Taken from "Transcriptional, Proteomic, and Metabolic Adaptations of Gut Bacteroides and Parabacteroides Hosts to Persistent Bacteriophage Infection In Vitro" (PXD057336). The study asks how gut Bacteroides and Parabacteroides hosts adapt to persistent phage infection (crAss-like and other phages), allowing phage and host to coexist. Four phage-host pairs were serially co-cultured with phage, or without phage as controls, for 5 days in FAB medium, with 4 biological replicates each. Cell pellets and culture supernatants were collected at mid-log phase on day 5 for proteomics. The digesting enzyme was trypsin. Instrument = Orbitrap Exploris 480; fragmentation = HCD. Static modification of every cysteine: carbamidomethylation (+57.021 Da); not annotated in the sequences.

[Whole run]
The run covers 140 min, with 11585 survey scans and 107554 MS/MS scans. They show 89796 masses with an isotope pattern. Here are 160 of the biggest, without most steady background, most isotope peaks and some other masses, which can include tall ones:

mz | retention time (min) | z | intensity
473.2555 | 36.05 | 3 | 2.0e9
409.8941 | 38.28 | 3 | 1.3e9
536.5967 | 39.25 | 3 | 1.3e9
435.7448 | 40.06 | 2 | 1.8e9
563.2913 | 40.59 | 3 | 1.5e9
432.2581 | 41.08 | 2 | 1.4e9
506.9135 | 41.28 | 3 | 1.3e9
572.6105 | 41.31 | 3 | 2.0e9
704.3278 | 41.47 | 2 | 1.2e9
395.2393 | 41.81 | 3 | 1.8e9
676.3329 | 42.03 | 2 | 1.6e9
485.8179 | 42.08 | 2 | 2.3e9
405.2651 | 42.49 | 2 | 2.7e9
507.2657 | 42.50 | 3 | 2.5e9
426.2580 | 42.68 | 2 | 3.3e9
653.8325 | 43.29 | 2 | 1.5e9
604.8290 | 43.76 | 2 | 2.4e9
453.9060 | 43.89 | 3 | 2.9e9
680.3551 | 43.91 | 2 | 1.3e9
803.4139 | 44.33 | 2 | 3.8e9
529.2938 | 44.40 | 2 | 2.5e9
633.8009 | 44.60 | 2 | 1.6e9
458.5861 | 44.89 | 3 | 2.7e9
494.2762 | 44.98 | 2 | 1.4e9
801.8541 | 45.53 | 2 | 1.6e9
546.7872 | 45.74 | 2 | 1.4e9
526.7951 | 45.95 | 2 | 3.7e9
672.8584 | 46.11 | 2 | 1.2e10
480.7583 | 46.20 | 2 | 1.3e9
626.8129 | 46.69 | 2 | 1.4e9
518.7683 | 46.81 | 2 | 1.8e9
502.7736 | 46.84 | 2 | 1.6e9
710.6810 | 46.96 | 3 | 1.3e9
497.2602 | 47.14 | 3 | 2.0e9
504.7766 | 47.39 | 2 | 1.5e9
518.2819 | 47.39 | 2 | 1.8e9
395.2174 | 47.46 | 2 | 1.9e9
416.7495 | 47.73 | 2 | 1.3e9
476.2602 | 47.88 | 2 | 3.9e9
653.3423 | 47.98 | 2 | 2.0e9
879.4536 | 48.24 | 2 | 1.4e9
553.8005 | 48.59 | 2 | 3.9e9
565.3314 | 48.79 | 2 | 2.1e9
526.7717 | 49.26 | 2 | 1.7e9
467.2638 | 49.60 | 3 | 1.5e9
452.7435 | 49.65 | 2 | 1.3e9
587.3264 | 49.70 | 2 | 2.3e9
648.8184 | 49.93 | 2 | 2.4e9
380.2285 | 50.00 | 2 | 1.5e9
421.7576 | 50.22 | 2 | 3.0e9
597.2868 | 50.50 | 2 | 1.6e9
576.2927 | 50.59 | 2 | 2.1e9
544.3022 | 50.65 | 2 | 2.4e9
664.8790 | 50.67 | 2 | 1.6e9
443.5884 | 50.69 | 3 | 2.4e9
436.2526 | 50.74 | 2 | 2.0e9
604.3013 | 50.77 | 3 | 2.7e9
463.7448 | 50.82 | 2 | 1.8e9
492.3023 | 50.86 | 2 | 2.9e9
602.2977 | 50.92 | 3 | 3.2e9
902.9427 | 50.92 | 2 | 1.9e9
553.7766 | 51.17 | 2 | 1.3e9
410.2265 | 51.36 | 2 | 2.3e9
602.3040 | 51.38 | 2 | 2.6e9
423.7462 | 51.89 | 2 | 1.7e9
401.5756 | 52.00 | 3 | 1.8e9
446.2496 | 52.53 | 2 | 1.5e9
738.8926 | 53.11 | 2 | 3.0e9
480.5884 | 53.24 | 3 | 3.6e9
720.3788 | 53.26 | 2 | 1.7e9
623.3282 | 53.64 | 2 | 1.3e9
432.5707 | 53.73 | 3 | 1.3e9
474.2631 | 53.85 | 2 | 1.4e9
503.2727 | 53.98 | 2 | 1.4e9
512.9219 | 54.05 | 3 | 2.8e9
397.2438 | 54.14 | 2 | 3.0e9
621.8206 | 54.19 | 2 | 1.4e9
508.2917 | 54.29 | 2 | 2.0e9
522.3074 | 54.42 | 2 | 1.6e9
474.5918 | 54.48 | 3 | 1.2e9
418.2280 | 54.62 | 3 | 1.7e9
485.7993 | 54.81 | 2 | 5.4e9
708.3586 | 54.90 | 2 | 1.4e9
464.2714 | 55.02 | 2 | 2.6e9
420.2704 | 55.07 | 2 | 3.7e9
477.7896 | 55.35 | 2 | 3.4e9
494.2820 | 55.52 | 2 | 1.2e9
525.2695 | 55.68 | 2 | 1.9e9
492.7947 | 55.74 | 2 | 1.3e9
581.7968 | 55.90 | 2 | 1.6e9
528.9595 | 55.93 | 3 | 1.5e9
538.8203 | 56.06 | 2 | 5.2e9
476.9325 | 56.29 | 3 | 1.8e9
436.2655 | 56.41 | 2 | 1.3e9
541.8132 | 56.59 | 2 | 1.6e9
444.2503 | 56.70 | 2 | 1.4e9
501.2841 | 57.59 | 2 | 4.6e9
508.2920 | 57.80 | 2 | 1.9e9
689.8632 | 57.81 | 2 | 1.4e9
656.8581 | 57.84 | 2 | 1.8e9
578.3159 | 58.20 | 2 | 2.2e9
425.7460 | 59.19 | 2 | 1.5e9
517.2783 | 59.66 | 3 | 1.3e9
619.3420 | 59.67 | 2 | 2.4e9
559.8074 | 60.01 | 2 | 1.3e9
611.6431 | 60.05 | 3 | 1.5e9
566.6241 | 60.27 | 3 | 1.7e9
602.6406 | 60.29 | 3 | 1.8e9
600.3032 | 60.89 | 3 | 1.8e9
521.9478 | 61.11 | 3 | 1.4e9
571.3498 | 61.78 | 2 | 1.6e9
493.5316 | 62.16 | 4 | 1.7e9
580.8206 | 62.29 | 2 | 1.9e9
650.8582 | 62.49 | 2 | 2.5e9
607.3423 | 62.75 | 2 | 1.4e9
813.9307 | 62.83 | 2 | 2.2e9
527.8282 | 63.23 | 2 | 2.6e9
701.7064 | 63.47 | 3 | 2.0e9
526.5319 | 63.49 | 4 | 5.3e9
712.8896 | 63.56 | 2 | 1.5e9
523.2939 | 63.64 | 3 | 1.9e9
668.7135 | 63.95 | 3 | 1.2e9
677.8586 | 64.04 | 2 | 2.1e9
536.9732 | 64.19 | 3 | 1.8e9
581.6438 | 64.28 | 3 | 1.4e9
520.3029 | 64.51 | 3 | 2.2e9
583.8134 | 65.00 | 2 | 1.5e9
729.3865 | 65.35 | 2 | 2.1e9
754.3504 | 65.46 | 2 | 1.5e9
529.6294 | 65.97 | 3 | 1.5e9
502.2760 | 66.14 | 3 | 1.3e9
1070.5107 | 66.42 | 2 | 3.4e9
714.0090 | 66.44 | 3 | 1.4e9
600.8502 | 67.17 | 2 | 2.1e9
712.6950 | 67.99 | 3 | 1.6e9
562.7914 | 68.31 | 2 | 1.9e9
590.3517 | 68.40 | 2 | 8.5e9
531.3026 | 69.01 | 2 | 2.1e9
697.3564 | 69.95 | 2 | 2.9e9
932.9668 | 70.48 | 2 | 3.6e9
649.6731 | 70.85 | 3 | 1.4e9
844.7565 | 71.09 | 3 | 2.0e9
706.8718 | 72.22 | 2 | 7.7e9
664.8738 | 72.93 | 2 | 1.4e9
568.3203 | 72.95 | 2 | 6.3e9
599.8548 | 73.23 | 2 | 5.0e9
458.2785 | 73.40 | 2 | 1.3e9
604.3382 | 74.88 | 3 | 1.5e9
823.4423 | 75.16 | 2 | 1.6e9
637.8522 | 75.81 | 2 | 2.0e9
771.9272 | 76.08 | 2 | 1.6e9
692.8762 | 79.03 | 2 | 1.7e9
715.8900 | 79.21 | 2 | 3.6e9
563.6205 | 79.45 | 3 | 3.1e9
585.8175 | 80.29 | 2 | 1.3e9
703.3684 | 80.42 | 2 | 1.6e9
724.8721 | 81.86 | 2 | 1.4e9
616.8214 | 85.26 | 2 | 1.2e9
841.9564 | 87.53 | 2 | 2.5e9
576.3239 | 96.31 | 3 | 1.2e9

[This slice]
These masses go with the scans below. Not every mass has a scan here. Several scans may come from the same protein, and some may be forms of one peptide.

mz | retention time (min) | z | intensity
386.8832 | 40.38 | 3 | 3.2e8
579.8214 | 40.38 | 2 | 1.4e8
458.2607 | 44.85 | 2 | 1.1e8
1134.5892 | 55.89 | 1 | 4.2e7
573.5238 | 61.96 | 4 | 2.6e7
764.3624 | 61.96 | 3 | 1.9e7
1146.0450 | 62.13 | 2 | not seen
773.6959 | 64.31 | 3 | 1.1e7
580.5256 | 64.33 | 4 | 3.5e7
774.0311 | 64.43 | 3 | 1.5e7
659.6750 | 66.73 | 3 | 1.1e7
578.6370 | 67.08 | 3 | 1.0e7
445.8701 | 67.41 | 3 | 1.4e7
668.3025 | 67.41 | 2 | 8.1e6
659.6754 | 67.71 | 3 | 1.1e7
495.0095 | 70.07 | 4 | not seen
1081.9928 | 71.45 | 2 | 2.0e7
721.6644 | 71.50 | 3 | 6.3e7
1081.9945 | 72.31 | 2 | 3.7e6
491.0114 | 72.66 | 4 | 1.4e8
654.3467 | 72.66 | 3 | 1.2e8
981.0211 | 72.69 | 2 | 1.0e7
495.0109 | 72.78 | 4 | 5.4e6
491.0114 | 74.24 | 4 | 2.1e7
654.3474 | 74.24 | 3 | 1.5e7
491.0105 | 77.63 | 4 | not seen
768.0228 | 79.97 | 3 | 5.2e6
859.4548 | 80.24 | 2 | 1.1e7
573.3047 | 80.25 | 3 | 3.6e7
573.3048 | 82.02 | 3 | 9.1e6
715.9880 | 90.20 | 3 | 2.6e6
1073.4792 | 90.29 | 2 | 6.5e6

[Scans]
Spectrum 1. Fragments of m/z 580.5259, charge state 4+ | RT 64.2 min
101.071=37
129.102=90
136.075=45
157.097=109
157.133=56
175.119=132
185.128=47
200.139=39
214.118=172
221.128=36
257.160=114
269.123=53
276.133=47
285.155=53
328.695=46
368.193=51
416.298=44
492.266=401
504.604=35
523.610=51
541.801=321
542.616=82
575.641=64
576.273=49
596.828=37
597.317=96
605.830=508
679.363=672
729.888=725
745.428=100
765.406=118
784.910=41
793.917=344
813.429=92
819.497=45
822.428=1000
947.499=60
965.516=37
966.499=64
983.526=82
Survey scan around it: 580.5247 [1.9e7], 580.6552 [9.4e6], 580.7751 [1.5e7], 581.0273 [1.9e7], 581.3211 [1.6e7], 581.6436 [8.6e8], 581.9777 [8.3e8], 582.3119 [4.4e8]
Fragment annotation: y1 at 175.119 | y3 at 416.298 | y3-17^2+ at 200.139 | a1 at 101.071 | p-17^4+ at 576.273 | imm. Y at 136.075
Shortlist:
1. QWAEENEHACSLADYVIKR (prob. 0.60)
2. other (prob. 0.40)

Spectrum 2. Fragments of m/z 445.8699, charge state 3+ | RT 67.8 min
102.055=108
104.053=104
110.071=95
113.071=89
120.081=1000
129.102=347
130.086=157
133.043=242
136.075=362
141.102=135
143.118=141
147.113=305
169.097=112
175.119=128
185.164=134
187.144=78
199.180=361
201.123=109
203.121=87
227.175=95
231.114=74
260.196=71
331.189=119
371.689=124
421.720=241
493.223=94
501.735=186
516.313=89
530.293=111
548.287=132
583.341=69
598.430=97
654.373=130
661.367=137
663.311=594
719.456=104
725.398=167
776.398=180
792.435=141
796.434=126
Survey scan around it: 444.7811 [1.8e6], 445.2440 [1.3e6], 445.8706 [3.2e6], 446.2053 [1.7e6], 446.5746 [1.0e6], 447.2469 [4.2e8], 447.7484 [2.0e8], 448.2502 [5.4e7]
Fragment annotation: y1 at 147.113 | y2 at 260.196 | y4 at 583.341 | y5 at 654.373 | y7^2+ at 421.720 | y8^2+ at 501.735 | y1-18 at 129.102 | y1-17 at 130.086 | y8-17^2+ at 493.223 | a1 at 102.055 | imm. M at 104.053 | imm. H at 110.071 | imm. F at 120.081 | imm. C(cam) at 133.043
Shortlist:
1. EGFCGMAHWLK (prob. 0.99)

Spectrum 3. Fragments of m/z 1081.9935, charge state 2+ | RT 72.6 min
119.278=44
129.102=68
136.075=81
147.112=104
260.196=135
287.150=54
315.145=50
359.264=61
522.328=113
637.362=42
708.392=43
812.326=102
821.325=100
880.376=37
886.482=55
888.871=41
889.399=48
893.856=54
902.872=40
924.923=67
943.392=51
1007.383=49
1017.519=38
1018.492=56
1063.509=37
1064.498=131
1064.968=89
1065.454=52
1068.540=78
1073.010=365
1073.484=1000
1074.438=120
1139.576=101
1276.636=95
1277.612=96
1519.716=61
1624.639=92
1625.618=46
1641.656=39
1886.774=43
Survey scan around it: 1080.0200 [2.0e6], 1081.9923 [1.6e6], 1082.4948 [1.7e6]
Fragment annotation: y1 at 147.112 | y2 at 260.196 | y3 at 359.264 | y4 at 522.328 | y6 at 708.392 | y9 at 1068.540 | y10 at 1139.576 | y11 at 1276.636 | y13 at 1519.716 | y15^2+ at 889.399 | y16^2+ at 924.923 | b2 at 315.145 | b14 at 1641.656 | b14^2+ at 821.325 | y1-18 at 129.102 | b8-17 at 1007.383 | b14-17 at 1624.639 | b14-18^2+ at 812.326 | b15-18^2+ at 893.856 | b16-17 at 1886.774 | b16-18^2+ at 943.392 | a2 at 287.150 | p-17^2+ at 1073.484 | imm. Y at 136.075
Shortlist:
1. QWAEENEHACSLADYVIK (prob. 0.99)

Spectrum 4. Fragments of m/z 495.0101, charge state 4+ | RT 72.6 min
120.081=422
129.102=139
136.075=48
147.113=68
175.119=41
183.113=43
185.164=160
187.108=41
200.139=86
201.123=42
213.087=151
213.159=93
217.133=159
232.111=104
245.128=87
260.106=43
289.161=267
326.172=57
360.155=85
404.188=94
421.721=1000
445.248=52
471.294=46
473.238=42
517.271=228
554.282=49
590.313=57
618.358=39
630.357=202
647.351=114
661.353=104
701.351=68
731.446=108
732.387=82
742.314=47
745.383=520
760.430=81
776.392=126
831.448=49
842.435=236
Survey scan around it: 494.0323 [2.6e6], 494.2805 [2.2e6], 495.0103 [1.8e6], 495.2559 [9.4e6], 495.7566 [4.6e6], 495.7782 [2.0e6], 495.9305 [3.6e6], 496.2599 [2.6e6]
Fragment annotation: y1 at 147.113 | y5 at 590.313 | y6 at 661.353 | y7 at 732.387 | y8 at 831.448 | b2 at 187.108 | y1-18 at 129.102
Shortlist:
1. VSEM(ox)IDKLVDVAAAEKDK (prob. 0.90)
Apparently also in the isolation window: FPDILDNR (2+, m/z 495.26): y1 at 175.119 | b2 at 245.128 | y2 at 289.161 | b3 at 360.155 | y3 at 404.188 | b4 at 473.238 | y4 at 517.271 | y5 at 630.357 | b6 at 701.351 | y6 at 745.383 | y7 at 842.435

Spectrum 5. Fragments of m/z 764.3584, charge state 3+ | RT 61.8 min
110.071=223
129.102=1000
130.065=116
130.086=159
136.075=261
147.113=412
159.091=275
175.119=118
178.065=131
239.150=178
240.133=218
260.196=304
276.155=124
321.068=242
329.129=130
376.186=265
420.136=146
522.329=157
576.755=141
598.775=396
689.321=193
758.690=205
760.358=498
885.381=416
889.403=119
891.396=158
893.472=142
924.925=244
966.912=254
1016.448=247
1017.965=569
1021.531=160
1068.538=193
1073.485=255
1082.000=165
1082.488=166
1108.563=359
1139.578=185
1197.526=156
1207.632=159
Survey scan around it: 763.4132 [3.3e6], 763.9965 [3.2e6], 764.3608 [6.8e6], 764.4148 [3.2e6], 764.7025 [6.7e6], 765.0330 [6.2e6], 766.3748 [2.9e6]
Compared with scan 3, this peptide measures about 128.08 Da heavier. Shared peaks include that scan's y1, y2, y4, y9, y10, y15^2+ and y16^2+. Shifted by that mass, divided by the ion's charge: scan 3's b14^2+ to 885.381 (b15^2+ here).
Fragment annotation: y1 at 147.113 | y2 at 260.196 | y4 at 522.329 | y9 at 1068.538 | y10 at 1139.578 | y13^2+ at 760.358 | y15^2+ at 889.403 | y16^2+ at 924.925 | y17^2+ at 1017.965 | y18^2+ at 1082.000 | b9^2+ at 576.755 | b15^2+ at 885.381 | b16^2+ at 966.912 | b17^2+ at 1016.448 | y1-18 at 129.102 | y1-17 at 130.086 | y18-17^2+ at 1073.485 | b2-18 at 239.150 | b2-17 at 240.133 | p-17^3+ at 758.690 | imm. H at 110.071 | imm. Y at 136.075 | imm. W at 159.091
Shortlist:
1. KQWAEENEHACSLADYVIK (prob. 0.90)

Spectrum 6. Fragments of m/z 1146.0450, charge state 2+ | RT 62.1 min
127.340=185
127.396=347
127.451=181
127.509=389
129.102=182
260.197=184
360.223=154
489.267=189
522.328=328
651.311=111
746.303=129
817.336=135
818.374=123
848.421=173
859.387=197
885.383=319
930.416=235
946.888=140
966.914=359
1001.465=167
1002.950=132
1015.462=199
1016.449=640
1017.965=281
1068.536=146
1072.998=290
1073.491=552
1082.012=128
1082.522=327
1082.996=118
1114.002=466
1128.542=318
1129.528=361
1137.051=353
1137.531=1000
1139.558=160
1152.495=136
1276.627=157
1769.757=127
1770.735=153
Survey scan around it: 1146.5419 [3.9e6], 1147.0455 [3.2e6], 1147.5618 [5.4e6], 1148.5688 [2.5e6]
Same neutral mass as scan 5, at another charge and at about the same time. Shared peaks include that scan's b16^2+, b17^2+, y2, y4, y9, y10, y17^2+ and y18^2+.
Fragment annotation: y2 at 260.197 | y4 at 522.328 | y9 at 1068.536 | y10 at 1139.558 | y11 at 1276.627 | y17^2+ at 1017.965 | y18^2+ at 1082.012 | b8 at 1015.462 | b9 at 1152.495 | b15 at 1769.757 | b15^2+ at 885.383 | b16^2+ at 966.914 | b17^2+ at 1016.449 | b18^2+ at 1072.998 | y1-18 at 129.102 | y18-17^2+ at 1073.491 | p-18^2+ at 1137.051 | p-17^2+ at 1137.531
Shortlist:
1. KQWAEENEHACSLADYVIK (prob. 0.99)

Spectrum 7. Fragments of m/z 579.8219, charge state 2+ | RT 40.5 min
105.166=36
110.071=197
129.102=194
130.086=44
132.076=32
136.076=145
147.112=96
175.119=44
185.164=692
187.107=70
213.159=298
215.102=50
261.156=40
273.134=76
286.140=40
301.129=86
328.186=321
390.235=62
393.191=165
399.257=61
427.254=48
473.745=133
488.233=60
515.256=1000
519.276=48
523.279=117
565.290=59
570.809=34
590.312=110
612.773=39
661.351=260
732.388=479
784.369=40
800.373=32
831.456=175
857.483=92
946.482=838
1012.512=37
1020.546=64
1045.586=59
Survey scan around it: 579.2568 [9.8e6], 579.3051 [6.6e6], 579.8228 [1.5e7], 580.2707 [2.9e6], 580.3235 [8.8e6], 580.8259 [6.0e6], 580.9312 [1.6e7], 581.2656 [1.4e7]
Relative to scan 4, the neutral mass is about 818.38 Da lighter. The peaks in common include that scan's y1, y5, y6, y7 and y8.
Fragment annotation: y1 at 147.112 | y3 at 390.235 | y4 at 519.276 | y5 at 590.312 | y6 at 661.351 | y7 at 732.388 | y8 at 831.456 | y9 at 946.482 | y9^2+ at 473.745 | y10^2+ at 523.279 | b2 at 213.159 | b3 at 328.186 | b4 at 427.254 | y1-18 at 129.102 | y1-17 at 130.086 | a2 at 185.164 | a4 at 399.257 | internal VD-28 at 187.107 | internal VD at 215.102 | internal DVA at 286.140
Shortlist:
1. LVDVAAAEKDK (prob. 0.99)

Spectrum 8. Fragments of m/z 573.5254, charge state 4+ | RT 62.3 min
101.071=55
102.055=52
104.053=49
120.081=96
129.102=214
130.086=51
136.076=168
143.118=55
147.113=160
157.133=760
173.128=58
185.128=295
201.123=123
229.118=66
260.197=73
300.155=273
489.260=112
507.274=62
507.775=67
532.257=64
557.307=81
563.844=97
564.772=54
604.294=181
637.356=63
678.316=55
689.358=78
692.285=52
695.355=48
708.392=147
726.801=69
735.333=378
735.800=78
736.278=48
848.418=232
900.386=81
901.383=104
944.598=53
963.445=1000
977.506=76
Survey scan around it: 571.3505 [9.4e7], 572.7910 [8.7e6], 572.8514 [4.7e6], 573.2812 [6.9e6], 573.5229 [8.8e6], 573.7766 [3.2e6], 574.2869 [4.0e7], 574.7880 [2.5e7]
Against scan 3, the neutral mass is about 128.10 Da heavier. The peaks in common include that scan's y1, y2 and y6.
Fragment annotation: y1 at 147.113 | y2 at 260.197 | y5 at 637.356 | y6 at 708.392 | b11^2+ at 692.285 | b12^2+ at 735.800 | y1-18 at 129.102 | y1-17 at 130.086 | b2-18^2+ at 120.081 | b12-18^2+ at 726.801 | imm. Q at 101.071 | imm. E at 102.055 | imm. Y at 136.076
Shortlist:
1. KQWAEENEHACSLADYVIK (prob. 0.90)
Apparently also in the isolation window: AIDLMDEAAAK (2+, m/z 574.28): b2 at 185.128 | b3 at 300.155 | y6 at 604.294 | y7 at 735.333 | y8 at 848.418 | y9 at 963.445

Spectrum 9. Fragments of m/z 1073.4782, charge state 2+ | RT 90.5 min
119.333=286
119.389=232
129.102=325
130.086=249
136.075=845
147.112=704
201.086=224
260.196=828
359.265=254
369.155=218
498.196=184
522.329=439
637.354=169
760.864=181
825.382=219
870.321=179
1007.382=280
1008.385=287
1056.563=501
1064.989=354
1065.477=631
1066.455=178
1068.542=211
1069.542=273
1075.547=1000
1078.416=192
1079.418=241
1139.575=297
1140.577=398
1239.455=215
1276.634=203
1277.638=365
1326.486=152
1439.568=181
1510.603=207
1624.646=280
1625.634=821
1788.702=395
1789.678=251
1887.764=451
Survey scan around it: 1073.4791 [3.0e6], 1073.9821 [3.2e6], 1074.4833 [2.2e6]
Relative to scan 3, the neutral mass is about 17.03 Da lighter. Shared peaks include that scan's y1, y2, y3, y4, y9, y10 and y11. Shifted by that mass: scan 3's b14 to 1624.646.
Fragment annotation: y1 at 147.112 | y2 at 260.196 | y3 at 359.265 | y4 at 522.329 | y5 at 637.354 | y9 at 1068.542 | y10 at 1139.575 | y11 at 1276.634 | b3 at 369.155 | b4 at 498.196 | b7 at 870.321 | b8 at 1007.382 | b9 at 1078.416 | b14 at 1624.646 | y1-18 at 129.102 | y1-17 at 130.086 | internal AE at 201.086 | imm. Y at 136.075 | b8 13C at 1008.385 | y9 13C at 1069.542 | b9 13C at 1079.418 | y10 13C at 1140.577
Shortlist:
1. (pyro)-QWAEENEHACSLADYVIK (prob. 0.99)

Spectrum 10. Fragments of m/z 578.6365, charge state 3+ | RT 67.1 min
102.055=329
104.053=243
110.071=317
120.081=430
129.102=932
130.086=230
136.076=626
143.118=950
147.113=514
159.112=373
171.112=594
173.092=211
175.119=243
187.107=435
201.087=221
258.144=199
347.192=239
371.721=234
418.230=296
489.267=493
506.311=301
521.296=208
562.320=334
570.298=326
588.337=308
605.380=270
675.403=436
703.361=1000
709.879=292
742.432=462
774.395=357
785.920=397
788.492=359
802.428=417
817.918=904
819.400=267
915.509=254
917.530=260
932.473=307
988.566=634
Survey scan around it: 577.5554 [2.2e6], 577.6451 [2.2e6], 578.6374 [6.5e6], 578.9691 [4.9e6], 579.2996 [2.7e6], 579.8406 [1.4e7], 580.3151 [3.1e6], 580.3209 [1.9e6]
Relative to scan 4, this peptide measures about 243.12 Da lighter. Recurring here: scan 4's b2 and y1. Moved by the same mass: that scan's y5 to 347.192 (y3 here), y6 to 418.230 (y4 here), y7 to 489.267 (y5 here), y8 to 588.337 (y6 here).
Fragment annotation: y1 at 147.113 | y3 at 347.192 | y4 at 418.230 | y5 at 489.267 | y6 at 588.337 | y7 at 703.361 | y8 at 802.428 | y9 at 915.509 | y13^2+ at 709.879 | y14^2+ at 774.395 | y15^2+ at 817.918 | b2 at 187.107 | b7 at 819.400 | b8 at 932.473 | y1-18 at 129.102 | y1-17 at 130.086 | y2-18 at 258.144 | y15-64^2+ at 785.920 | a2 at 159.112 | internal VA-28 at 143.118 | internal VA at 171.112 | internal AE-28 at 173.092 | internal AE at 201.087 | imm. E at 102.055 | imm. M at 104.053
Shortlist:
1. VSEM(ox)IDKLVDVAAAEK (prob. 0.99)

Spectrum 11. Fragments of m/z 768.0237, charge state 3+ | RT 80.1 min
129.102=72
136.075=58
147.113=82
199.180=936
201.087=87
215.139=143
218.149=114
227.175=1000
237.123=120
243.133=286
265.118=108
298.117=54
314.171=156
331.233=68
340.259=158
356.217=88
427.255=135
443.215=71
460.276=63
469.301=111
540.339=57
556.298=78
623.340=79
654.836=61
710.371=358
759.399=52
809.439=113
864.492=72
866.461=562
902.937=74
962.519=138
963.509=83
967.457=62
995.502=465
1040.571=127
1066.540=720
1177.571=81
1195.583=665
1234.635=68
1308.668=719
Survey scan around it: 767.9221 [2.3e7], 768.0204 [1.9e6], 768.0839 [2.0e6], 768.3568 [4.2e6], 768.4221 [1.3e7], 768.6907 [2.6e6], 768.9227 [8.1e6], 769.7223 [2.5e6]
Fragment annotation: y7 at 864.492 | y15^2+ at 902.937 | y16^2+ at 967.457 | b2 at 298.117 | imm. Y at 136.075
Shortlist:
1. (pyro)-QWAEENEHACSLADYVIKR (prob. 0.60)
2. other (prob. 0.40)
Apparently also in the isolation window: IIIEAEGVSYEIAK (2+, m/z 767.92): y1 at 147.113 | y2 at 218.149 | b2 at 227.175 | y3 at 331.233 | b3 at 340.259 | y4 at 460.276 | b4 at 469.301 | b5 at 540.339 | y5 at 623.340 | y6 at 710.371 | y7 at 809.439 | y8 at 866.461 | y9 at 995.502 | y10 at 1066.540 | y11 at 1195.583 | y12 at 1308.668

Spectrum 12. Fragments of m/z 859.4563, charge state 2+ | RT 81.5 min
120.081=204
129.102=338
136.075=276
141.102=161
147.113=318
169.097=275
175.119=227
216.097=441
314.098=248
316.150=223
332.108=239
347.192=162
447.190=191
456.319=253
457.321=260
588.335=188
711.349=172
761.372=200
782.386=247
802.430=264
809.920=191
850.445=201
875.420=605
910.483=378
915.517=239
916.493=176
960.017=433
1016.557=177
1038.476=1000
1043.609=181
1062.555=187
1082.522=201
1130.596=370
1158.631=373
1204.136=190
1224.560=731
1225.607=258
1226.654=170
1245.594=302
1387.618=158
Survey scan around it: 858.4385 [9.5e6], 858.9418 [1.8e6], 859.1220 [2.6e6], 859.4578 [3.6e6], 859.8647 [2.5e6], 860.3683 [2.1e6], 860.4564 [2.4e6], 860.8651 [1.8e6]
Against scan 10, the neutral mass is about 15.99 Da lighter. The peaks in common include that scan's y1, y3, y6, y8 and y9. Moved by the same mass, divided by the ion's charge: scan 10's y15^2+ to 809.920.
Fragment annotation: y1 at 147.113 | y3 at 347.192 | y6 at 588.335 | y8 at 802.430 | y9 at 915.517 | y10 at 1043.609 | y11 at 1158.631 | y15^2+ at 809.920 | b3 at 316.150 | b4 at 447.190 | y1-18 at 129.102 | b2-18 at 169.097 | p-18^2+ at 850.445
Shortlist:
1. VSEMIDKLVDVAAAEK (prob. 0.99)

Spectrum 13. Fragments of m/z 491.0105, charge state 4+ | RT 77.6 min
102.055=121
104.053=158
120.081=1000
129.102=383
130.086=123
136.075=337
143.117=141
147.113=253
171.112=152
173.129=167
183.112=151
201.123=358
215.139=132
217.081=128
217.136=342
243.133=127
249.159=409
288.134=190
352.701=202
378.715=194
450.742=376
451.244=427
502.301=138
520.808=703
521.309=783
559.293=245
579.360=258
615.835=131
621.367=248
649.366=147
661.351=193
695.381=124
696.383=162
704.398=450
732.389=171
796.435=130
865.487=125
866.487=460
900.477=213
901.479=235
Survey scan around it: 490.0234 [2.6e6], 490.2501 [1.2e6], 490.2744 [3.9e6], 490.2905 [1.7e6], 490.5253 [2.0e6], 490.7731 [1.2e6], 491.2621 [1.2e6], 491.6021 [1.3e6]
Compared with scan 4, this peptide measures about 16.00 Da lighter. Recurring here: that scan's y1, y6 and y7.
Fragment annotation: y1 at 147.113 | y6 at 661.351 | y7 at 732.389 | y1-18 at 129.102 | y1-17 at 130.086 | imm. E at 102.055 | imm. M at 104.053
Shortlist:
1. VSEMIDKLVDVAAAEKDK (prob. 0.60)
2. other (prob. 0.40)

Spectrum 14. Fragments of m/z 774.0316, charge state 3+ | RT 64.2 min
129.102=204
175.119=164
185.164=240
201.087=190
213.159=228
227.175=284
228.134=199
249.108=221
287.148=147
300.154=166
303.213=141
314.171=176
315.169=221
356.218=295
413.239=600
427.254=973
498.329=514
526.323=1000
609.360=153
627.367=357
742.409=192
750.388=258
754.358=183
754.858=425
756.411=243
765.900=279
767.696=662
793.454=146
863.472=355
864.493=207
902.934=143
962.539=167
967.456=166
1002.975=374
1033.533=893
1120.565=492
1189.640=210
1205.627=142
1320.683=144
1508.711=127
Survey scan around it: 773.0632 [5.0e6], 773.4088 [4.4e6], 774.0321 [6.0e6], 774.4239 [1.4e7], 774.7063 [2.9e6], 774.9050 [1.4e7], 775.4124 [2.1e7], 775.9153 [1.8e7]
Fragment annotation: y1 at 175.119 | y2 at 303.213 | y6 at 793.454 | y7 at 864.493 | y15^2+ at 902.934 | y16^2+ at 967.456 | y17^2+ at 1002.975 | a2 at 287.148 | p-18^3+ at 767.696
Shortlist:
1. QWAEENEHACSLADYVIKR with an M+1 precursor (prob. 0.90)

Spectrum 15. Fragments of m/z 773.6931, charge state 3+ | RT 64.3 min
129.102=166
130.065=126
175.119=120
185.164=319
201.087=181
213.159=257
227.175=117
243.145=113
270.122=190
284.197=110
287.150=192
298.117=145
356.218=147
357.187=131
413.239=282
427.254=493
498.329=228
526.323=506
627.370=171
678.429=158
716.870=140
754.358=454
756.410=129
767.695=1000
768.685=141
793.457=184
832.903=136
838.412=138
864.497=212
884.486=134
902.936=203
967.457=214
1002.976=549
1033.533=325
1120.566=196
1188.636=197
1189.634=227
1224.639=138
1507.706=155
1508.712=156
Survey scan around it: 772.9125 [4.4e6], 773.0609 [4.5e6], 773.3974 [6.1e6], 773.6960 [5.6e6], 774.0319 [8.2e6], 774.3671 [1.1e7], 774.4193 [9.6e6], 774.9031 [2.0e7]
Compared with scan 3, this peptide measures about 156.09 Da heavier. Moved by the same mass, divided by the ion's charge: scan 3's y4 to 678.429 (y5 here), y6 to 864.497 (y7 here), y9 to 1224.639 (y10 here), y15^2+ to 967.457 (y16^2+ here), y16^2+ to 1002.976 (y17^2+ here).
Fragment annotation: y1 at 175.119 | y5 at 678.429 | y6 at 793.457 | y7 at 864.497 | y10 at 1224.639 | y12^2+ at 716.870 | y14^2+ at 838.412 | y15^2+ at 902.936 | y16^2+ at 967.457 | y17^2+ at 1002.976 | b2-17 at 298.117 | a2 at 287.150 | p-18^3+ at 767.695
Shortlist:
1. QWAEENEHACSLADYVIKR (prob. 0.90)
Apparently also in the isolation window: VLAEQIGVPM(ox)YSEPDSKNPVK (3+, m/z 773.06): b2 at 213.159 | b3 at 284.197 | b4 at 413.239 | y8 at 884.486 | y13 at 1507.706

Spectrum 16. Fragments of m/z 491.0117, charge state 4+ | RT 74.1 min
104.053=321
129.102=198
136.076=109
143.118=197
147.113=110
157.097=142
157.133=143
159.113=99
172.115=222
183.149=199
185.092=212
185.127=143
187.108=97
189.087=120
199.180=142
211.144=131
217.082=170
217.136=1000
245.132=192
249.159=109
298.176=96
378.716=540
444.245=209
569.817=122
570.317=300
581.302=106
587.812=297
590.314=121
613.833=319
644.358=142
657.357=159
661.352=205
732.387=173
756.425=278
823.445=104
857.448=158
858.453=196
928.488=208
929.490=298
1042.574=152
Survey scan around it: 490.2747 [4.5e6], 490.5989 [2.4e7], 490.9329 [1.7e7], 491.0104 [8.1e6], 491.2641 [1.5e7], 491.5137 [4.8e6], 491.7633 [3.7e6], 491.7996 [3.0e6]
Relative to scan 4, this peptide measures about 15.99 Da lighter. Shared peaks include scan 4's b2, y1, y5, y6 and y7.
Fragment annotation: y1 at 147.113 | y5 at 590.314 | y6 at 661.352 | y7 at 732.387 | y15^2+ at 823.445 | b2 at 187.108 | y1-18 at 129.102 | a2 at 159.113 | imm. M at 104.053
Shortlist:
1. VSEMIDKLVDVAAAEKDK (prob. 0.90)
Apparently also in the isolation window: MISPLAYIHPEAK (3+, m/z 490.60): b2 at 245.132 | y4 at 444.245 | y5 at 581.302 | y7 at 857.448 | y8 at 928.488

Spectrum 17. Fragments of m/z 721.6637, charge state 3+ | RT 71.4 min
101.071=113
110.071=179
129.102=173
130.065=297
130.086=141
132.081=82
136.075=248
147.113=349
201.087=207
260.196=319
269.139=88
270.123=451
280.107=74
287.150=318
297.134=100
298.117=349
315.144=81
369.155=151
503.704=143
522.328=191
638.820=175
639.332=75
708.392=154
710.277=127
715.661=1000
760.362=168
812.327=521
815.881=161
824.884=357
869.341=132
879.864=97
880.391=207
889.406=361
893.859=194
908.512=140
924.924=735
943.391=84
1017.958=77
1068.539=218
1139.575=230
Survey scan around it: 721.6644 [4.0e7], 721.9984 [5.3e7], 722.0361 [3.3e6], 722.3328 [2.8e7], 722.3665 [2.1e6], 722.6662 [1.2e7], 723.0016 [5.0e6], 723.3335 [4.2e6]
Same neutral mass as scan 3, at another charge. The peaks in common include that scan's y1, y2, y4, y6, y9, y10, y15^2+ and y16^2+.
Fragment annotation: y1 at 147.113 | y2 at 260.196 | y4 at 522.328 | y6 at 708.392 | y8 at 908.512 | y9 at 1068.539 | y10 at 1139.575 | y11^2+ at 638.820 | y13^2+ at 760.362 | y14^2+ at 824.884 | y15^2+ at 889.406 | y16^2+ at 924.924 | y17^2+ at 1017.958 | b2 at 315.144 | y1-18 at 129.102 | y1-17 at 130.086 | y14-18^2+ at 815.881 | b2-18 at 297.134 | b2-17 at 298.117 | b3-17 at 369.155 | b7-18 at 869.341 | b8-18^2+ at 503.704 | b14-18^2+ at 812.327 | b15-18^2+ at 893.859 | b16-18^2+ at 943.391 | a1 at 101.071 | a2 at 287.150 | p-18^3+ at 715.661 | internal AE at 201.087 | imm. H at 110.071 | imm. Y at 136.075
Shortlist:
1. QWAEENEHACSLADYVIK (prob. 0.99)

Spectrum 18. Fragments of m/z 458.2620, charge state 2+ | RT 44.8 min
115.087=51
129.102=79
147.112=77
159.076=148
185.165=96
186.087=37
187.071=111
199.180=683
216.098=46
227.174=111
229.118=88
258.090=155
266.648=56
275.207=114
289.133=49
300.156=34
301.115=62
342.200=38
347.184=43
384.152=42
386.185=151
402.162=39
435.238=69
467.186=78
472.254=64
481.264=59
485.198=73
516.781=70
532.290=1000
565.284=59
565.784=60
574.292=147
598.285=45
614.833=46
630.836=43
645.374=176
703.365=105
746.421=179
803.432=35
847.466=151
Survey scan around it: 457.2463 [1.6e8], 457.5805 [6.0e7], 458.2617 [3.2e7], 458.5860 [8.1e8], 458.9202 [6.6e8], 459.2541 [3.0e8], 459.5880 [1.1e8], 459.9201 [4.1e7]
Fragment annotation: y1 at 147.112 | y7 at 703.365 | y1-18 at 129.102 | a2 at 185.165
Shortlist:
1. LVDVAAAEK (prob. 0.30)
2. VLDALQEK (prob. 0.15)
3. other (prob. 0.55)
The fragments do not clearly separate these candidates.
Apparently also in the isolation window: LIDANTTIPCKK (3+, m/z 458.59): b2 at 227.174 | y2 at 275.207 | b3 at 342.200 | y3 at 435.238 | y4 at 532.290 | y5 at 645.374 | y6 at 746.421 | y7 at 847.466

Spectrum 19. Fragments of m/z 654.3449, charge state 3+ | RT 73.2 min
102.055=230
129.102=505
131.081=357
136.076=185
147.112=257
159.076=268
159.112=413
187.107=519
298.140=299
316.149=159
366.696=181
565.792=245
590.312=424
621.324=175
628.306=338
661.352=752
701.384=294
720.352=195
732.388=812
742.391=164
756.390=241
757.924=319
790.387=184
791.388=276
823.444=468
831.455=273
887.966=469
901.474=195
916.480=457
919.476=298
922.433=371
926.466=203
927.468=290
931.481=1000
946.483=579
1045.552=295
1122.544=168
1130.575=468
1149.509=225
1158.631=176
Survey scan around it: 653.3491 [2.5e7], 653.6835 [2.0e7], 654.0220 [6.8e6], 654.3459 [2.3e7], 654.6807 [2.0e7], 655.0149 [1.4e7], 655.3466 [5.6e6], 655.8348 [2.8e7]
Same neutral mass as scan 16, at another charge. Recurring here: that scan's b2, y1, y5, y6, y7 and y15^2+.
Fragment annotation: y1 at 147.112 | y5 at 590.312 | y6 at 661.352 | y7 at 732.388 | y7^2+ at 366.696 | y8 at 831.455 | y9 at 946.483 | y10 at 1045.552 | y11 at 1158.631 | y13^2+ at 701.384 | y14^2+ at 757.924 | y15^2+ at 823.444 | y16^2+ at 887.966 | y17^2+ at 931.481 | y17^3+ at 621.324 | b2 at 187.107 | b3 at 316.149 | b8 at 916.480 | b10 at 1130.575 | b10^2+ at 565.792 | y1-18 at 129.102 | b3-18 at 298.140 | a2 at 159.112 | imm. E at 102.055
Shortlist:
1. VSEMIDKLVDVAAAEKDK (prob. 0.99)

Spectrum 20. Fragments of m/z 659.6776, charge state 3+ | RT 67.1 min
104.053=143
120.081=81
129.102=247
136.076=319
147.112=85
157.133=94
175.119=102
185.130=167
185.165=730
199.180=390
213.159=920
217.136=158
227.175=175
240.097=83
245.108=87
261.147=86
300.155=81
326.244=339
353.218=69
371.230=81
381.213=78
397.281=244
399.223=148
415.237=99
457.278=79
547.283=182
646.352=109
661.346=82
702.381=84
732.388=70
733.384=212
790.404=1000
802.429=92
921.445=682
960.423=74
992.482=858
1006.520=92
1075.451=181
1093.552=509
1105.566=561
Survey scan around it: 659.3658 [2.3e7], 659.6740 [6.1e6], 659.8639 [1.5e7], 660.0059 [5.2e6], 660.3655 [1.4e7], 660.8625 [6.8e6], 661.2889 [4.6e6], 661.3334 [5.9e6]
The same neutral mass as scan 4, at another charge, but 6 min earlier. Shared peaks include scan 4's y1, y6 and y7.
Fragment annotation: y1 at 147.112 | y6 at 661.346 | y7 at 732.388 | y1-18 at 129.102 | imm. M at 104.053
Shortlist:
1. VSEM(ox)IDKLVDVAAAEKDK (prob. 0.60)
2. other (prob. 0.40)
Apparently also in the isolation window: VIIAMGSVTEAAR (2+, m/z 659.36): y1 at 175.119 | b2 at 213.159 | b3 at 326.244 | b4 at 397.281 | y5 at 547.283 | y6 at 646.352 | y7 at 733.384 | y8 at 790.404 | y9 at 921.445 | y10 at 992.482 | y11 at 1105.566

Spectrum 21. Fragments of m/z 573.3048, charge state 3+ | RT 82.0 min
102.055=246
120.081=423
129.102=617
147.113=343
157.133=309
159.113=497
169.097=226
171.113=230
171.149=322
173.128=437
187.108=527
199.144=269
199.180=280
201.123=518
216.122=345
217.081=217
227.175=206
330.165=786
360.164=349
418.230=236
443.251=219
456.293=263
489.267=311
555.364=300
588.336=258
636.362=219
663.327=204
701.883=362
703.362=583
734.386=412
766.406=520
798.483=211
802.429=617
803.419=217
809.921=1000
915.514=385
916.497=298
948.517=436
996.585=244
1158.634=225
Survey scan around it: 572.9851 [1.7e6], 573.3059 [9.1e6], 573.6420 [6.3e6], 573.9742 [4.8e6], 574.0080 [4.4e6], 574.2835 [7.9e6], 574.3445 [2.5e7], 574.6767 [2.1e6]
The same neutral mass as scan 12, at another charge. The peaks in common include that scan's y1, y6, y8, y9, y11 and y15^2+.
Fragment annotation: y1 at 147.113 | y4 at 418.230 | y5 at 489.267 | y6 at 588.336 | y7 at 703.362 | y8 at 802.429 | y9 at 915.514 | y11 at 1158.634 | y12^2+ at 636.362 | y13^2+ at 701.883 | y14^2+ at 766.406 | y15^2+ at 809.921 | b2 at 187.108 | y1-18 at 129.102 | y3-17 at 330.165 | b2-18 at 169.097 | a2 at 159.113 | internal VA at 171.113 | internal SE at 217.081 | imm. E at 102.055
Shortlist:
1. VSEMIDKLVDVAAAEK (prob. 0.99)
Apparently also in the isolation window: ILAGLQQPTSGVVAIPR (3+, m/z 574.01): b2 at 227.175 | y4 at 456.293 | y5 at 555.364 | y8 at 798.483 | y10 at 996.585

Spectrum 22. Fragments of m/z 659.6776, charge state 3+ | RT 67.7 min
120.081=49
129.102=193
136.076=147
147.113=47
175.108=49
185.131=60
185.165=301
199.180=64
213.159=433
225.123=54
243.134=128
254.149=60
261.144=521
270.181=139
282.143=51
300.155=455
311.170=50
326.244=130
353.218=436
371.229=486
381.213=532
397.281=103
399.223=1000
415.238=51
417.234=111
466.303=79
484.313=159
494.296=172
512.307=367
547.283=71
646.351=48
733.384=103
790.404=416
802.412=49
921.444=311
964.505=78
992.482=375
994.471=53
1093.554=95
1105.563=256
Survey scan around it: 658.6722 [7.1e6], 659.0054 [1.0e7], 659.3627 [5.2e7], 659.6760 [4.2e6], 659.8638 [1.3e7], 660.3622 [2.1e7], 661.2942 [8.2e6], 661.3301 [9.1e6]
Fragment annotation: y1 at 147.113 | y1-18 at 129.102
Shortlist:
1. VSEM(ox)IDKLVDVAAAEKDK (prob. 0.60)
2. other (prob. 0.40)
Apparently also in the isolation window: VIIAMGSVTEAAR (2+, m/z 659.36): b2 at 213.159 | b3 at 326.244 | b4 at 397.281 | y5 at 547.283 | y6 at 646.351 | y7 at 733.384 | y8 at 790.404 | y9 at 921.444 | y10 at 992.482 | y11 at 1105.563

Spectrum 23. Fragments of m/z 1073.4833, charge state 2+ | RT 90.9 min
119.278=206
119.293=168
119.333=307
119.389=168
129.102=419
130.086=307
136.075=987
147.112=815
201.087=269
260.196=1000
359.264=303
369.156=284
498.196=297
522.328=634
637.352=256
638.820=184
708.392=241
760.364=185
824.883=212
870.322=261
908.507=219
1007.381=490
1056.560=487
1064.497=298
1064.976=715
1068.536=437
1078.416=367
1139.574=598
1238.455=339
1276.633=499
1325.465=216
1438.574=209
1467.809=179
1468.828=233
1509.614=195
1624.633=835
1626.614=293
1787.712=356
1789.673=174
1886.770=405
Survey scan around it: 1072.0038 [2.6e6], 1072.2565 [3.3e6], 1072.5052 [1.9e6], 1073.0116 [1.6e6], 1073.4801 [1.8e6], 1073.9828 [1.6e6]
The same precursor as scan 9 and at about the same time. The peaks in common include scan 9's y1, y2, y3, y4, y5, y9, y10 and y11.
Fragment annotation: y1 at 147.112 | y2 at 260.196 | y3 at 359.264 | y4 at 522.328 | y5 at 637.352 | y6 at 708.392 | y8 at 908.507 | y9 at 1068.536 | y10 at 1139.574 | y11 at 1276.633 | y11^2+ at 638.820 | y13^2+ at 760.364 | y14^2+ at 824.883 | b3 at 369.156 | b4 at 498.196 | b7 at 870.322 | b8 at 1007.381 | b9 at 1078.416 | b10 at 1238.455 | b12 at 1438.574 | b13 at 1509.614 | b14 at 1624.633 | b16 at 1886.770 | y1-18 at 129.102 | y1-17 at 130.086 | p-17^2+ at 1064.976 | internal AE at 201.087 | imm. Y at 136.075
Shortlist:
1. (pyro)-QWAEENEHACSLADYVIK (prob. 0.99)

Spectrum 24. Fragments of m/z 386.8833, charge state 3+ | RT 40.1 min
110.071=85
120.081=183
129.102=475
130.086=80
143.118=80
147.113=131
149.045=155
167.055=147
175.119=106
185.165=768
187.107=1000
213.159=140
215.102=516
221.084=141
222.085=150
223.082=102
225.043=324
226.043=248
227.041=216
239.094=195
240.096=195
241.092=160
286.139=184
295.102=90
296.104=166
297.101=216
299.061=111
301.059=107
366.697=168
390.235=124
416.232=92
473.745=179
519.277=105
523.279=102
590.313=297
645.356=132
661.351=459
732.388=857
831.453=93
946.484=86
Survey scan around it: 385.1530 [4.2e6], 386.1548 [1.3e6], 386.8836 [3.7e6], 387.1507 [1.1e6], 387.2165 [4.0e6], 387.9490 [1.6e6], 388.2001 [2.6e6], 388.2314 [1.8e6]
The same neutral mass as scan 7, in a different charge state and at about the same time. Shared peaks include that scan's y4, y5, y6, y7, y8, y9, y9^2+ and y10^2+.
Fragment annotation: y1 at 147.113 | y3 at 390.235 | y4 at 519.277 | y5 at 590.313 | y6 at 661.351 | y7 at 732.388 | y7^2+ at 366.697 | y8 at 831.453 | y8^2+ at 416.232 | y9 at 946.484 | y9^2+ at 473.745 | y10^2+ at 523.279 | b2 at 213.159 | y1-18 at 129.102 | y1-17 at 130.086 | y3-17^2+ at 187.107 | a2 at 185.165 | internal VD at 215.102 | internal DVA at 286.139
Shortlist:
1. LVDVAAAEKDK (prob. 0.99)

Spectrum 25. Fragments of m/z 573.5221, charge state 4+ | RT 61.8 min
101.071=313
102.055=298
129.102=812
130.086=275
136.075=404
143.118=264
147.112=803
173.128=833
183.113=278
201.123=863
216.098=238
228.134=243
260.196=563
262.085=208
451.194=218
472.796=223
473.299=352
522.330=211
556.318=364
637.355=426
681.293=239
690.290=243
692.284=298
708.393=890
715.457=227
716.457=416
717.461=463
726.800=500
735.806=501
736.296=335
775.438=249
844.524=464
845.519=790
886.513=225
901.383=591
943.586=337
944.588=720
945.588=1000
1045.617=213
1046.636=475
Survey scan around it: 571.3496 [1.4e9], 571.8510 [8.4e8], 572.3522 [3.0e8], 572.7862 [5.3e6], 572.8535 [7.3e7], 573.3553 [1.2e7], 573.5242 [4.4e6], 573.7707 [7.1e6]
Same neutral mass as scan 5, at another charge and at about the same time. The peaks in common include that scan's y1, y2 and y4.
Fragment annotation: y1 at 147.112 | y2 at 260.196 | y4 at 522.330 | y5 at 637.355 | y6 at 708.393 | b11^2+ at 692.284 | b12^2+ at 735.806 | y1-18 at 129.102 | y1-17 at 130.086 | b12-18^2+ at 726.800 | imm. Q at 101.071 | imm. E at 102.055 | imm. Y at 136.075
Shortlist:
1. KQWAEENEHACSLADYVIK (prob. 0.90)

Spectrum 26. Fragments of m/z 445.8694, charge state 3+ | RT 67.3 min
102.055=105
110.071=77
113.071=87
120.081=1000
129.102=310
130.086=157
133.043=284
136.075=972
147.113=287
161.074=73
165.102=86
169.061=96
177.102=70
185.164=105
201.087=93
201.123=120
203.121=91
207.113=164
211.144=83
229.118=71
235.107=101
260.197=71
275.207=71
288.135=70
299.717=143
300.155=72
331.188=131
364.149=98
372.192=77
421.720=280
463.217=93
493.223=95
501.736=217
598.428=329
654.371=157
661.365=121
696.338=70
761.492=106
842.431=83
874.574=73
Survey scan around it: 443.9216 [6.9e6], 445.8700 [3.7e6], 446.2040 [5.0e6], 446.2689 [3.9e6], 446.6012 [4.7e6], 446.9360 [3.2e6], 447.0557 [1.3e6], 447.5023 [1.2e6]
The same precursor as scan 2 and at about the same time. The peaks in common include scan 2's y1, y2, y5, y7^2+ and y8^2+.
Fragment annotation: y1 at 147.113 | y2 at 260.197 | y5 at 654.371 | y7 at 842.431 | y7^2+ at 421.720 | y8^2+ at 501.736 | y1-18 at 129.102 | y1-17 at 130.086 | y8-17^2+ at 493.223 | b2-18 at 169.061 | a1 at 102.055 | imm. H at 110.071 | imm. F at 120.081 | imm. C(cam) at 133.043
Shortlist:
1. EGFCGMAHWLK (prob. 0.99)
Apparently also in the isolation window: YAEVLYPLIKK (3+, m/z 446.27): b2 at 235.107 | y2 at 275.207 | b3 at 364.149 | b4 at 463.217 | y5 at 598.428 | y6 at 761.492 | y7 at 874.574

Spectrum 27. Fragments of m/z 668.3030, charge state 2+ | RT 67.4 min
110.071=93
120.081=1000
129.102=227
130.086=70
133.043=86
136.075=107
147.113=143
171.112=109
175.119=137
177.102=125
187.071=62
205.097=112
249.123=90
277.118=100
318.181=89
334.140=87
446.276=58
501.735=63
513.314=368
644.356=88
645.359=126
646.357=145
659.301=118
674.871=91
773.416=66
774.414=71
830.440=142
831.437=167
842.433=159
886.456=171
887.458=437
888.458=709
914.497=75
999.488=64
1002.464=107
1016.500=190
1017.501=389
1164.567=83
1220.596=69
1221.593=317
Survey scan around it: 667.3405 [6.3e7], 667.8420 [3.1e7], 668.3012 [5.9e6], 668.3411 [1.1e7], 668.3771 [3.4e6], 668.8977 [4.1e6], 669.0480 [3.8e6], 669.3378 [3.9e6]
The same neutral mass as scan 26, in a different charge state and at about the same time. The peaks in common include that scan's y1, y7 and y8^2+.
Fragment annotation: y1 at 147.113 | y3 at 446.276 | y7 at 842.433 | y8 at 1002.464 | y8^2+ at 501.735 | b2 at 187.071 | b3 at 334.140 | y1-18 at 129.102 | y1-17 at 130.086 | p-18^2+ at 659.301 | imm. H at 110.071 | imm. F at 120.081 | imm. C(cam) at 133.043
Shortlist:
1. EGFCGMAHWLK (prob. 0.99)
Apparently also in the isolation window: IGFEGGQMPIQR (2+, m/z 666.84): b2 at 171.112 | y1 at 175.119 | b3 at 318.181 | y4 at 513.314 | y5 at 644.356 | y8 at 886.456

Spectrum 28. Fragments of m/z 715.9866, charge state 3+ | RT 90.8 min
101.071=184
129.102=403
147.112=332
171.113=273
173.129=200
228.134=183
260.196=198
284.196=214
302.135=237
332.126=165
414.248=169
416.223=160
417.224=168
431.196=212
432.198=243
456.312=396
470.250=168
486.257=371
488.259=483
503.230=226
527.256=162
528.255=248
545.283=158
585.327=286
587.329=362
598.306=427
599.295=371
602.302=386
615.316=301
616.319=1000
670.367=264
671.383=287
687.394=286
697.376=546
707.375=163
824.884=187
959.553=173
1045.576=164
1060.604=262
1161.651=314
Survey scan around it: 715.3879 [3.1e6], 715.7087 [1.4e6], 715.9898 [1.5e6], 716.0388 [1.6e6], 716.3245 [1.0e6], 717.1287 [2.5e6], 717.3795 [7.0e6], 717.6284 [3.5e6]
Same neutral mass as scan 23, in a different charge state and at about the same time. Shared peaks include that scan's y1, y2 and y14^2+.
Fragment annotation: y1 at 147.112 | y2 at 260.196 | y14^2+ at 824.884 | y1-18 at 129.102 | imm. Q at 101.071
Shortlist:
1. (pyro)-QWAEENEHACSLADYVIK (prob. 0.60)
2. other (prob. 0.40)

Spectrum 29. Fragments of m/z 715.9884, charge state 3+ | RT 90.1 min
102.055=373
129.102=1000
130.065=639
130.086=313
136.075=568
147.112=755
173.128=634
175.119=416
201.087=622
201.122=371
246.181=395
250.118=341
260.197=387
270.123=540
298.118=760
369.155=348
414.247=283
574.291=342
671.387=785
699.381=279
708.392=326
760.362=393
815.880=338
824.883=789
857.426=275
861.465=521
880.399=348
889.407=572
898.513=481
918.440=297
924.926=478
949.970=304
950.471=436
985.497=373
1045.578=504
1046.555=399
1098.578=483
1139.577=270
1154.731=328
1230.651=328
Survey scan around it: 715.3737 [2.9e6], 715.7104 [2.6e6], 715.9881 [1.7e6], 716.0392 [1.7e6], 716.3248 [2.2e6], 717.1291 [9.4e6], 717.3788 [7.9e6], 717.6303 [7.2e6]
The same neutral mass as scan 9, in a different charge state and at about the same time. Recurring here: scan 9's b3, y1, y2 and y10.
Fragment annotation: y1 at 147.112 | y2 at 260.197 | y6 at 708.392 | y10 at 1139.577 | y13^2+ at 760.362 | y14^2+ at 824.883 | y15^2+ at 889.407 | y16^2+ at 924.926 | b2 at 298.118 | b3 at 369.155 | y1-18 at 129.102 | y1-17 at 130.086 | y14-18^2+ at 815.880 | y15-18^2+ at 880.399 | a2 at 270.123 | imm. E at 102.055 | imm. Y at 136.075
Shortlist:
1. (pyro)-QWAEENEHACSLADYVIK (prob. 0.90)

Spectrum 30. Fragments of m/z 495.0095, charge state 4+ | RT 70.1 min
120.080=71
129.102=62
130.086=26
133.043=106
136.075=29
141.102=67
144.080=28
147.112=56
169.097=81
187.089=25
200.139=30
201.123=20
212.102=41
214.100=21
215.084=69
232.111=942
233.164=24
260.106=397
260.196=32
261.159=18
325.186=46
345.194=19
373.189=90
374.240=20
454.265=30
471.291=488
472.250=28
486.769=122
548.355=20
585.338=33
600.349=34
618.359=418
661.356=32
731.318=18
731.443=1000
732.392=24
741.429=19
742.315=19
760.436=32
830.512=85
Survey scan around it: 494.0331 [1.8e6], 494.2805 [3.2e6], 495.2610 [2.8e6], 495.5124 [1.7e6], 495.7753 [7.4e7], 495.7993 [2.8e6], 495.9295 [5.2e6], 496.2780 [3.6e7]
Same precursor as scan 4, but 3 min earlier. The peaks in common include that scan's y1, y6 and y7.
Fragment annotation: y1 at 147.112 | y6 at 661.356 | y7 at 732.392 | y1-18 at 129.102 | y1-17 at 130.086 | b2-18 at 169.097
Shortlist:
1. VSEM(ox)IDKLVDVAAAEKDK (prob. 0.60)
2. other (prob. 0.40)
Apparently also in the isolation window: CVIFPNLK (2+, m/z 495.78): b2 at 260.106 | y2 at 260.196 | b3 at 373.189 | y3 at 374.240 | y4 at 471.291 | y5 at 618.359 | y6 at 731.443 | y7 at 830.512

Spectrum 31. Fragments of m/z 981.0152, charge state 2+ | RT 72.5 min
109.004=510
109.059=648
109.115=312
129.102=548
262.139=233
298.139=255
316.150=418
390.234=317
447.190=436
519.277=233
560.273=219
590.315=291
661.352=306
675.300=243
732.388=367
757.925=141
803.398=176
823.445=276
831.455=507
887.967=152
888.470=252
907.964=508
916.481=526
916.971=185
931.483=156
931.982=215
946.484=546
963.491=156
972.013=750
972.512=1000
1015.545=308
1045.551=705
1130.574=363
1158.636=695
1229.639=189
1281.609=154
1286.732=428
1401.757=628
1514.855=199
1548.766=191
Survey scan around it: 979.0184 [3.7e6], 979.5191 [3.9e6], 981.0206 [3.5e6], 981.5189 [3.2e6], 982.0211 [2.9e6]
Same neutral mass as scan 16, in a different charge state, but 2 min earlier. Recurring here: scan 16's y5, y6, y7 and y15^2+.
Fragment annotation: y2 at 262.139 | y3 at 390.234 | y4 at 519.277 | y5 at 590.315 | y6 at 661.352 | y7 at 732.388 | y8 at 831.455 | y9 at 946.484 | y10 at 1045.551 | y11 at 1158.636 | y12 at 1286.732 | y13 at 1401.757 | y14^2+ at 757.925 | y15^2+ at 823.445 | y16^2+ at 887.967 | y17^2+ at 931.483 | b3 at 316.150 | b4 at 447.190 | b5 at 560.273 | b6 at 675.300 | b7 at 803.398 | b8 at 916.481 | b9 at 1015.545 | b10 at 1130.574 | b11 at 1229.639 | b17^2+ at 907.964 | y1-18 at 129.102 | b3-18 at 298.139 | p-18^2+ at 972.013 | y16^2+ 13C at 888.470 | y17^2+ 13C at 931.982 | p-18^2+ 13C at 972.512
Shortlist:
1. VSEMIDKLVDVAAAEKDK (prob. 0.99)

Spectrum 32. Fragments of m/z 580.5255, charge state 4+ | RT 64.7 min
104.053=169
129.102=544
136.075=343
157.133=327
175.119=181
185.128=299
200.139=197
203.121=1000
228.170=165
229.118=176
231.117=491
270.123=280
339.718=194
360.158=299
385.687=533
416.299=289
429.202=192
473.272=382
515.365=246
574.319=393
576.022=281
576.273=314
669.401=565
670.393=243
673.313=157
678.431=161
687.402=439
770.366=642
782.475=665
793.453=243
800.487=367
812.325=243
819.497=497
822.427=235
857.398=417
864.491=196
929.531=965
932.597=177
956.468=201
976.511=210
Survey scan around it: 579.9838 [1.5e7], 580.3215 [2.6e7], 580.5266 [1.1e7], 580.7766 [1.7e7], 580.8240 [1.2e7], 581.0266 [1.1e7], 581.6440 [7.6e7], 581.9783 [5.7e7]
The same neutral mass as scan 15, at another charge and at about the same time. Shared peaks include that scan's y1, y5, y6 and y7.
Fragment annotation: y1 at 175.119 | y3 at 416.299 | y4 at 515.365 | y5 at 678.431 | y5^2+ at 339.718 | y6 at 793.453 | y7 at 864.491 | y3-17^2+ at 200.139 | b14-18^2+ at 812.325 | p-18^4+ at 576.022 | p-17^4+ at 576.273 | imm. Y at 136.075
Shortlist:
1. QWAEENEHACSLADYVIKR (prob. 0.90)
Apparently also in the isolation window: MVELLTPAGTK (2+, m/z 580.32): b2 at 231.117 | b3 at 360.158 | y5 at 473.272 | y6 at 574.319 | y7 at 687.402 | y8 at 800.487 | y9 at 929.531

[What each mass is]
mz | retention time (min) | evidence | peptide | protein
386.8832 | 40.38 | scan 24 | LVDVAAAEKDK | Ferritin (A0A412PB39)
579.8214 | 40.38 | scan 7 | LVDVAAAEKDK | Ferritin (A0A412PB39)
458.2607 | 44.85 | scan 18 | LVDVAAAEK (only a guess) | Ferritin (A0A412PB39), if the peptide is right
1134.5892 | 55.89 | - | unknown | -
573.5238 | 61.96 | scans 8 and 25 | KQWAEENEHACSLADYVIK | Ferritin (A0A412PB39)
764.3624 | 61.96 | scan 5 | KQWAEENEHACSLADYVIK | Ferritin (A0A412PB39)
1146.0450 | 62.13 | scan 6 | KQWAEENEHACSLADYVIK | Ferritin (A0A412PB39)
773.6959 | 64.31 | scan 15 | QWAEENEHACSLADYVIKR | Ferritin (A0A412PB39)
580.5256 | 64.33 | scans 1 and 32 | QWAEENEHACSLADYVIKR | Ferritin (A0A412PB39)
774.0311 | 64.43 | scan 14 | QWAEENEHACSLADYVIKR with an M+1 precursor | Ferritin (A0A412PB39)
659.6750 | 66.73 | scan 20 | VSEM(ox)IDKLVDVAAAEKDK (uncertain) | Ferritin (A0A412PB39), if the peptide is right
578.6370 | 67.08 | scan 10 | VSEM(ox)IDKLVDVAAAEK | Ferritin (A0A412PB39)
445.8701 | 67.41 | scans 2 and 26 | EGFCGMAHWLK | Ferritin (A0A412PB39)
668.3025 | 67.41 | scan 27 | EGFCGMAHWLK | Ferritin (A0A412PB39)
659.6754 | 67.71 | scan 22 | VSEM(ox)IDKLVDVAAAEKDK (uncertain) | Ferritin (A0A412PB39), if the peptide is right
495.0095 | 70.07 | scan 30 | VSEM(ox)IDKLVDVAAAEKDK (uncertain) | Ferritin (A0A412PB39), if the peptide is right
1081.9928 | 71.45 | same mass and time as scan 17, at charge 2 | QWAEENEHACSLADYVIK | Ferritin (A0A412PB39)
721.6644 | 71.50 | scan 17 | QWAEENEHACSLADYVIK | Ferritin (A0A412PB39)
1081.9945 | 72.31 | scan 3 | QWAEENEHACSLADYVIK | Ferritin (A0A412PB39)
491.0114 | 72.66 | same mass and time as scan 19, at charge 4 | VSEMIDKLVDVAAAEKDK | Ferritin (A0A412PB39)
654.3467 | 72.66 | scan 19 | VSEMIDKLVDVAAAEKDK | Ferritin (A0A412PB39)
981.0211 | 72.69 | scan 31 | VSEMIDKLVDVAAAEKDK | Ferritin (A0A412PB39)
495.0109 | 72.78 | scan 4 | VSEM(ox)IDKLVDVAAAEKDK | Ferritin (A0A412PB39)
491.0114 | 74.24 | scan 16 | VSEMIDKLVDVAAAEKDK | Ferritin (A0A412PB39)
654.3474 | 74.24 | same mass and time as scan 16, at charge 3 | VSEMIDKLVDVAAAEKDK | Ferritin (A0A412PB39)
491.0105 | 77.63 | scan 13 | VSEMIDKLVDVAAAEKDK (uncertain) | Ferritin (A0A412PB39), if the peptide is right
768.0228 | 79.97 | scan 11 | (pyro)-QWAEENEHACSLADYVIKR (uncertain) | Ferritin (A0A412PB39), if the peptide is right
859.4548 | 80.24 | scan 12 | VSEMIDKLVDVAAAEK | Ferritin (A0A412PB39)
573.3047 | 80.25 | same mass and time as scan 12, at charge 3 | VSEMIDKLVDVAAAEK | Ferritin (A0A412PB39)
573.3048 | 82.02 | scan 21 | VSEMIDKLVDVAAAEK | Ferritin (A0A412PB39)
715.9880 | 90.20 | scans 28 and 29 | (pyro)-QWAEENEHACSLADYVIK | Ferritin (A0A412PB39)
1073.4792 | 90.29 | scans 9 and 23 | (pyro)-QWAEENEHACSLADYVIK | Ferritin (A0A412PB39)

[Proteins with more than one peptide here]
- Scans 2, 3, 4, 5, 6, 7, 8, 9, 10, 12, 14, 15, 16, 17, 19, 21, 23, 24, 25, 26, 27, 29, 31 and 32: 7 peptides of Ferritin (DWX27_07685, A0A412PB39, Bacteroides intestinalis). These scans cover residues 34-64 and 97-114 of its 159 residues. Scans 1, 11, 13, 18, 20, 22, 28 and 30 may belong here too.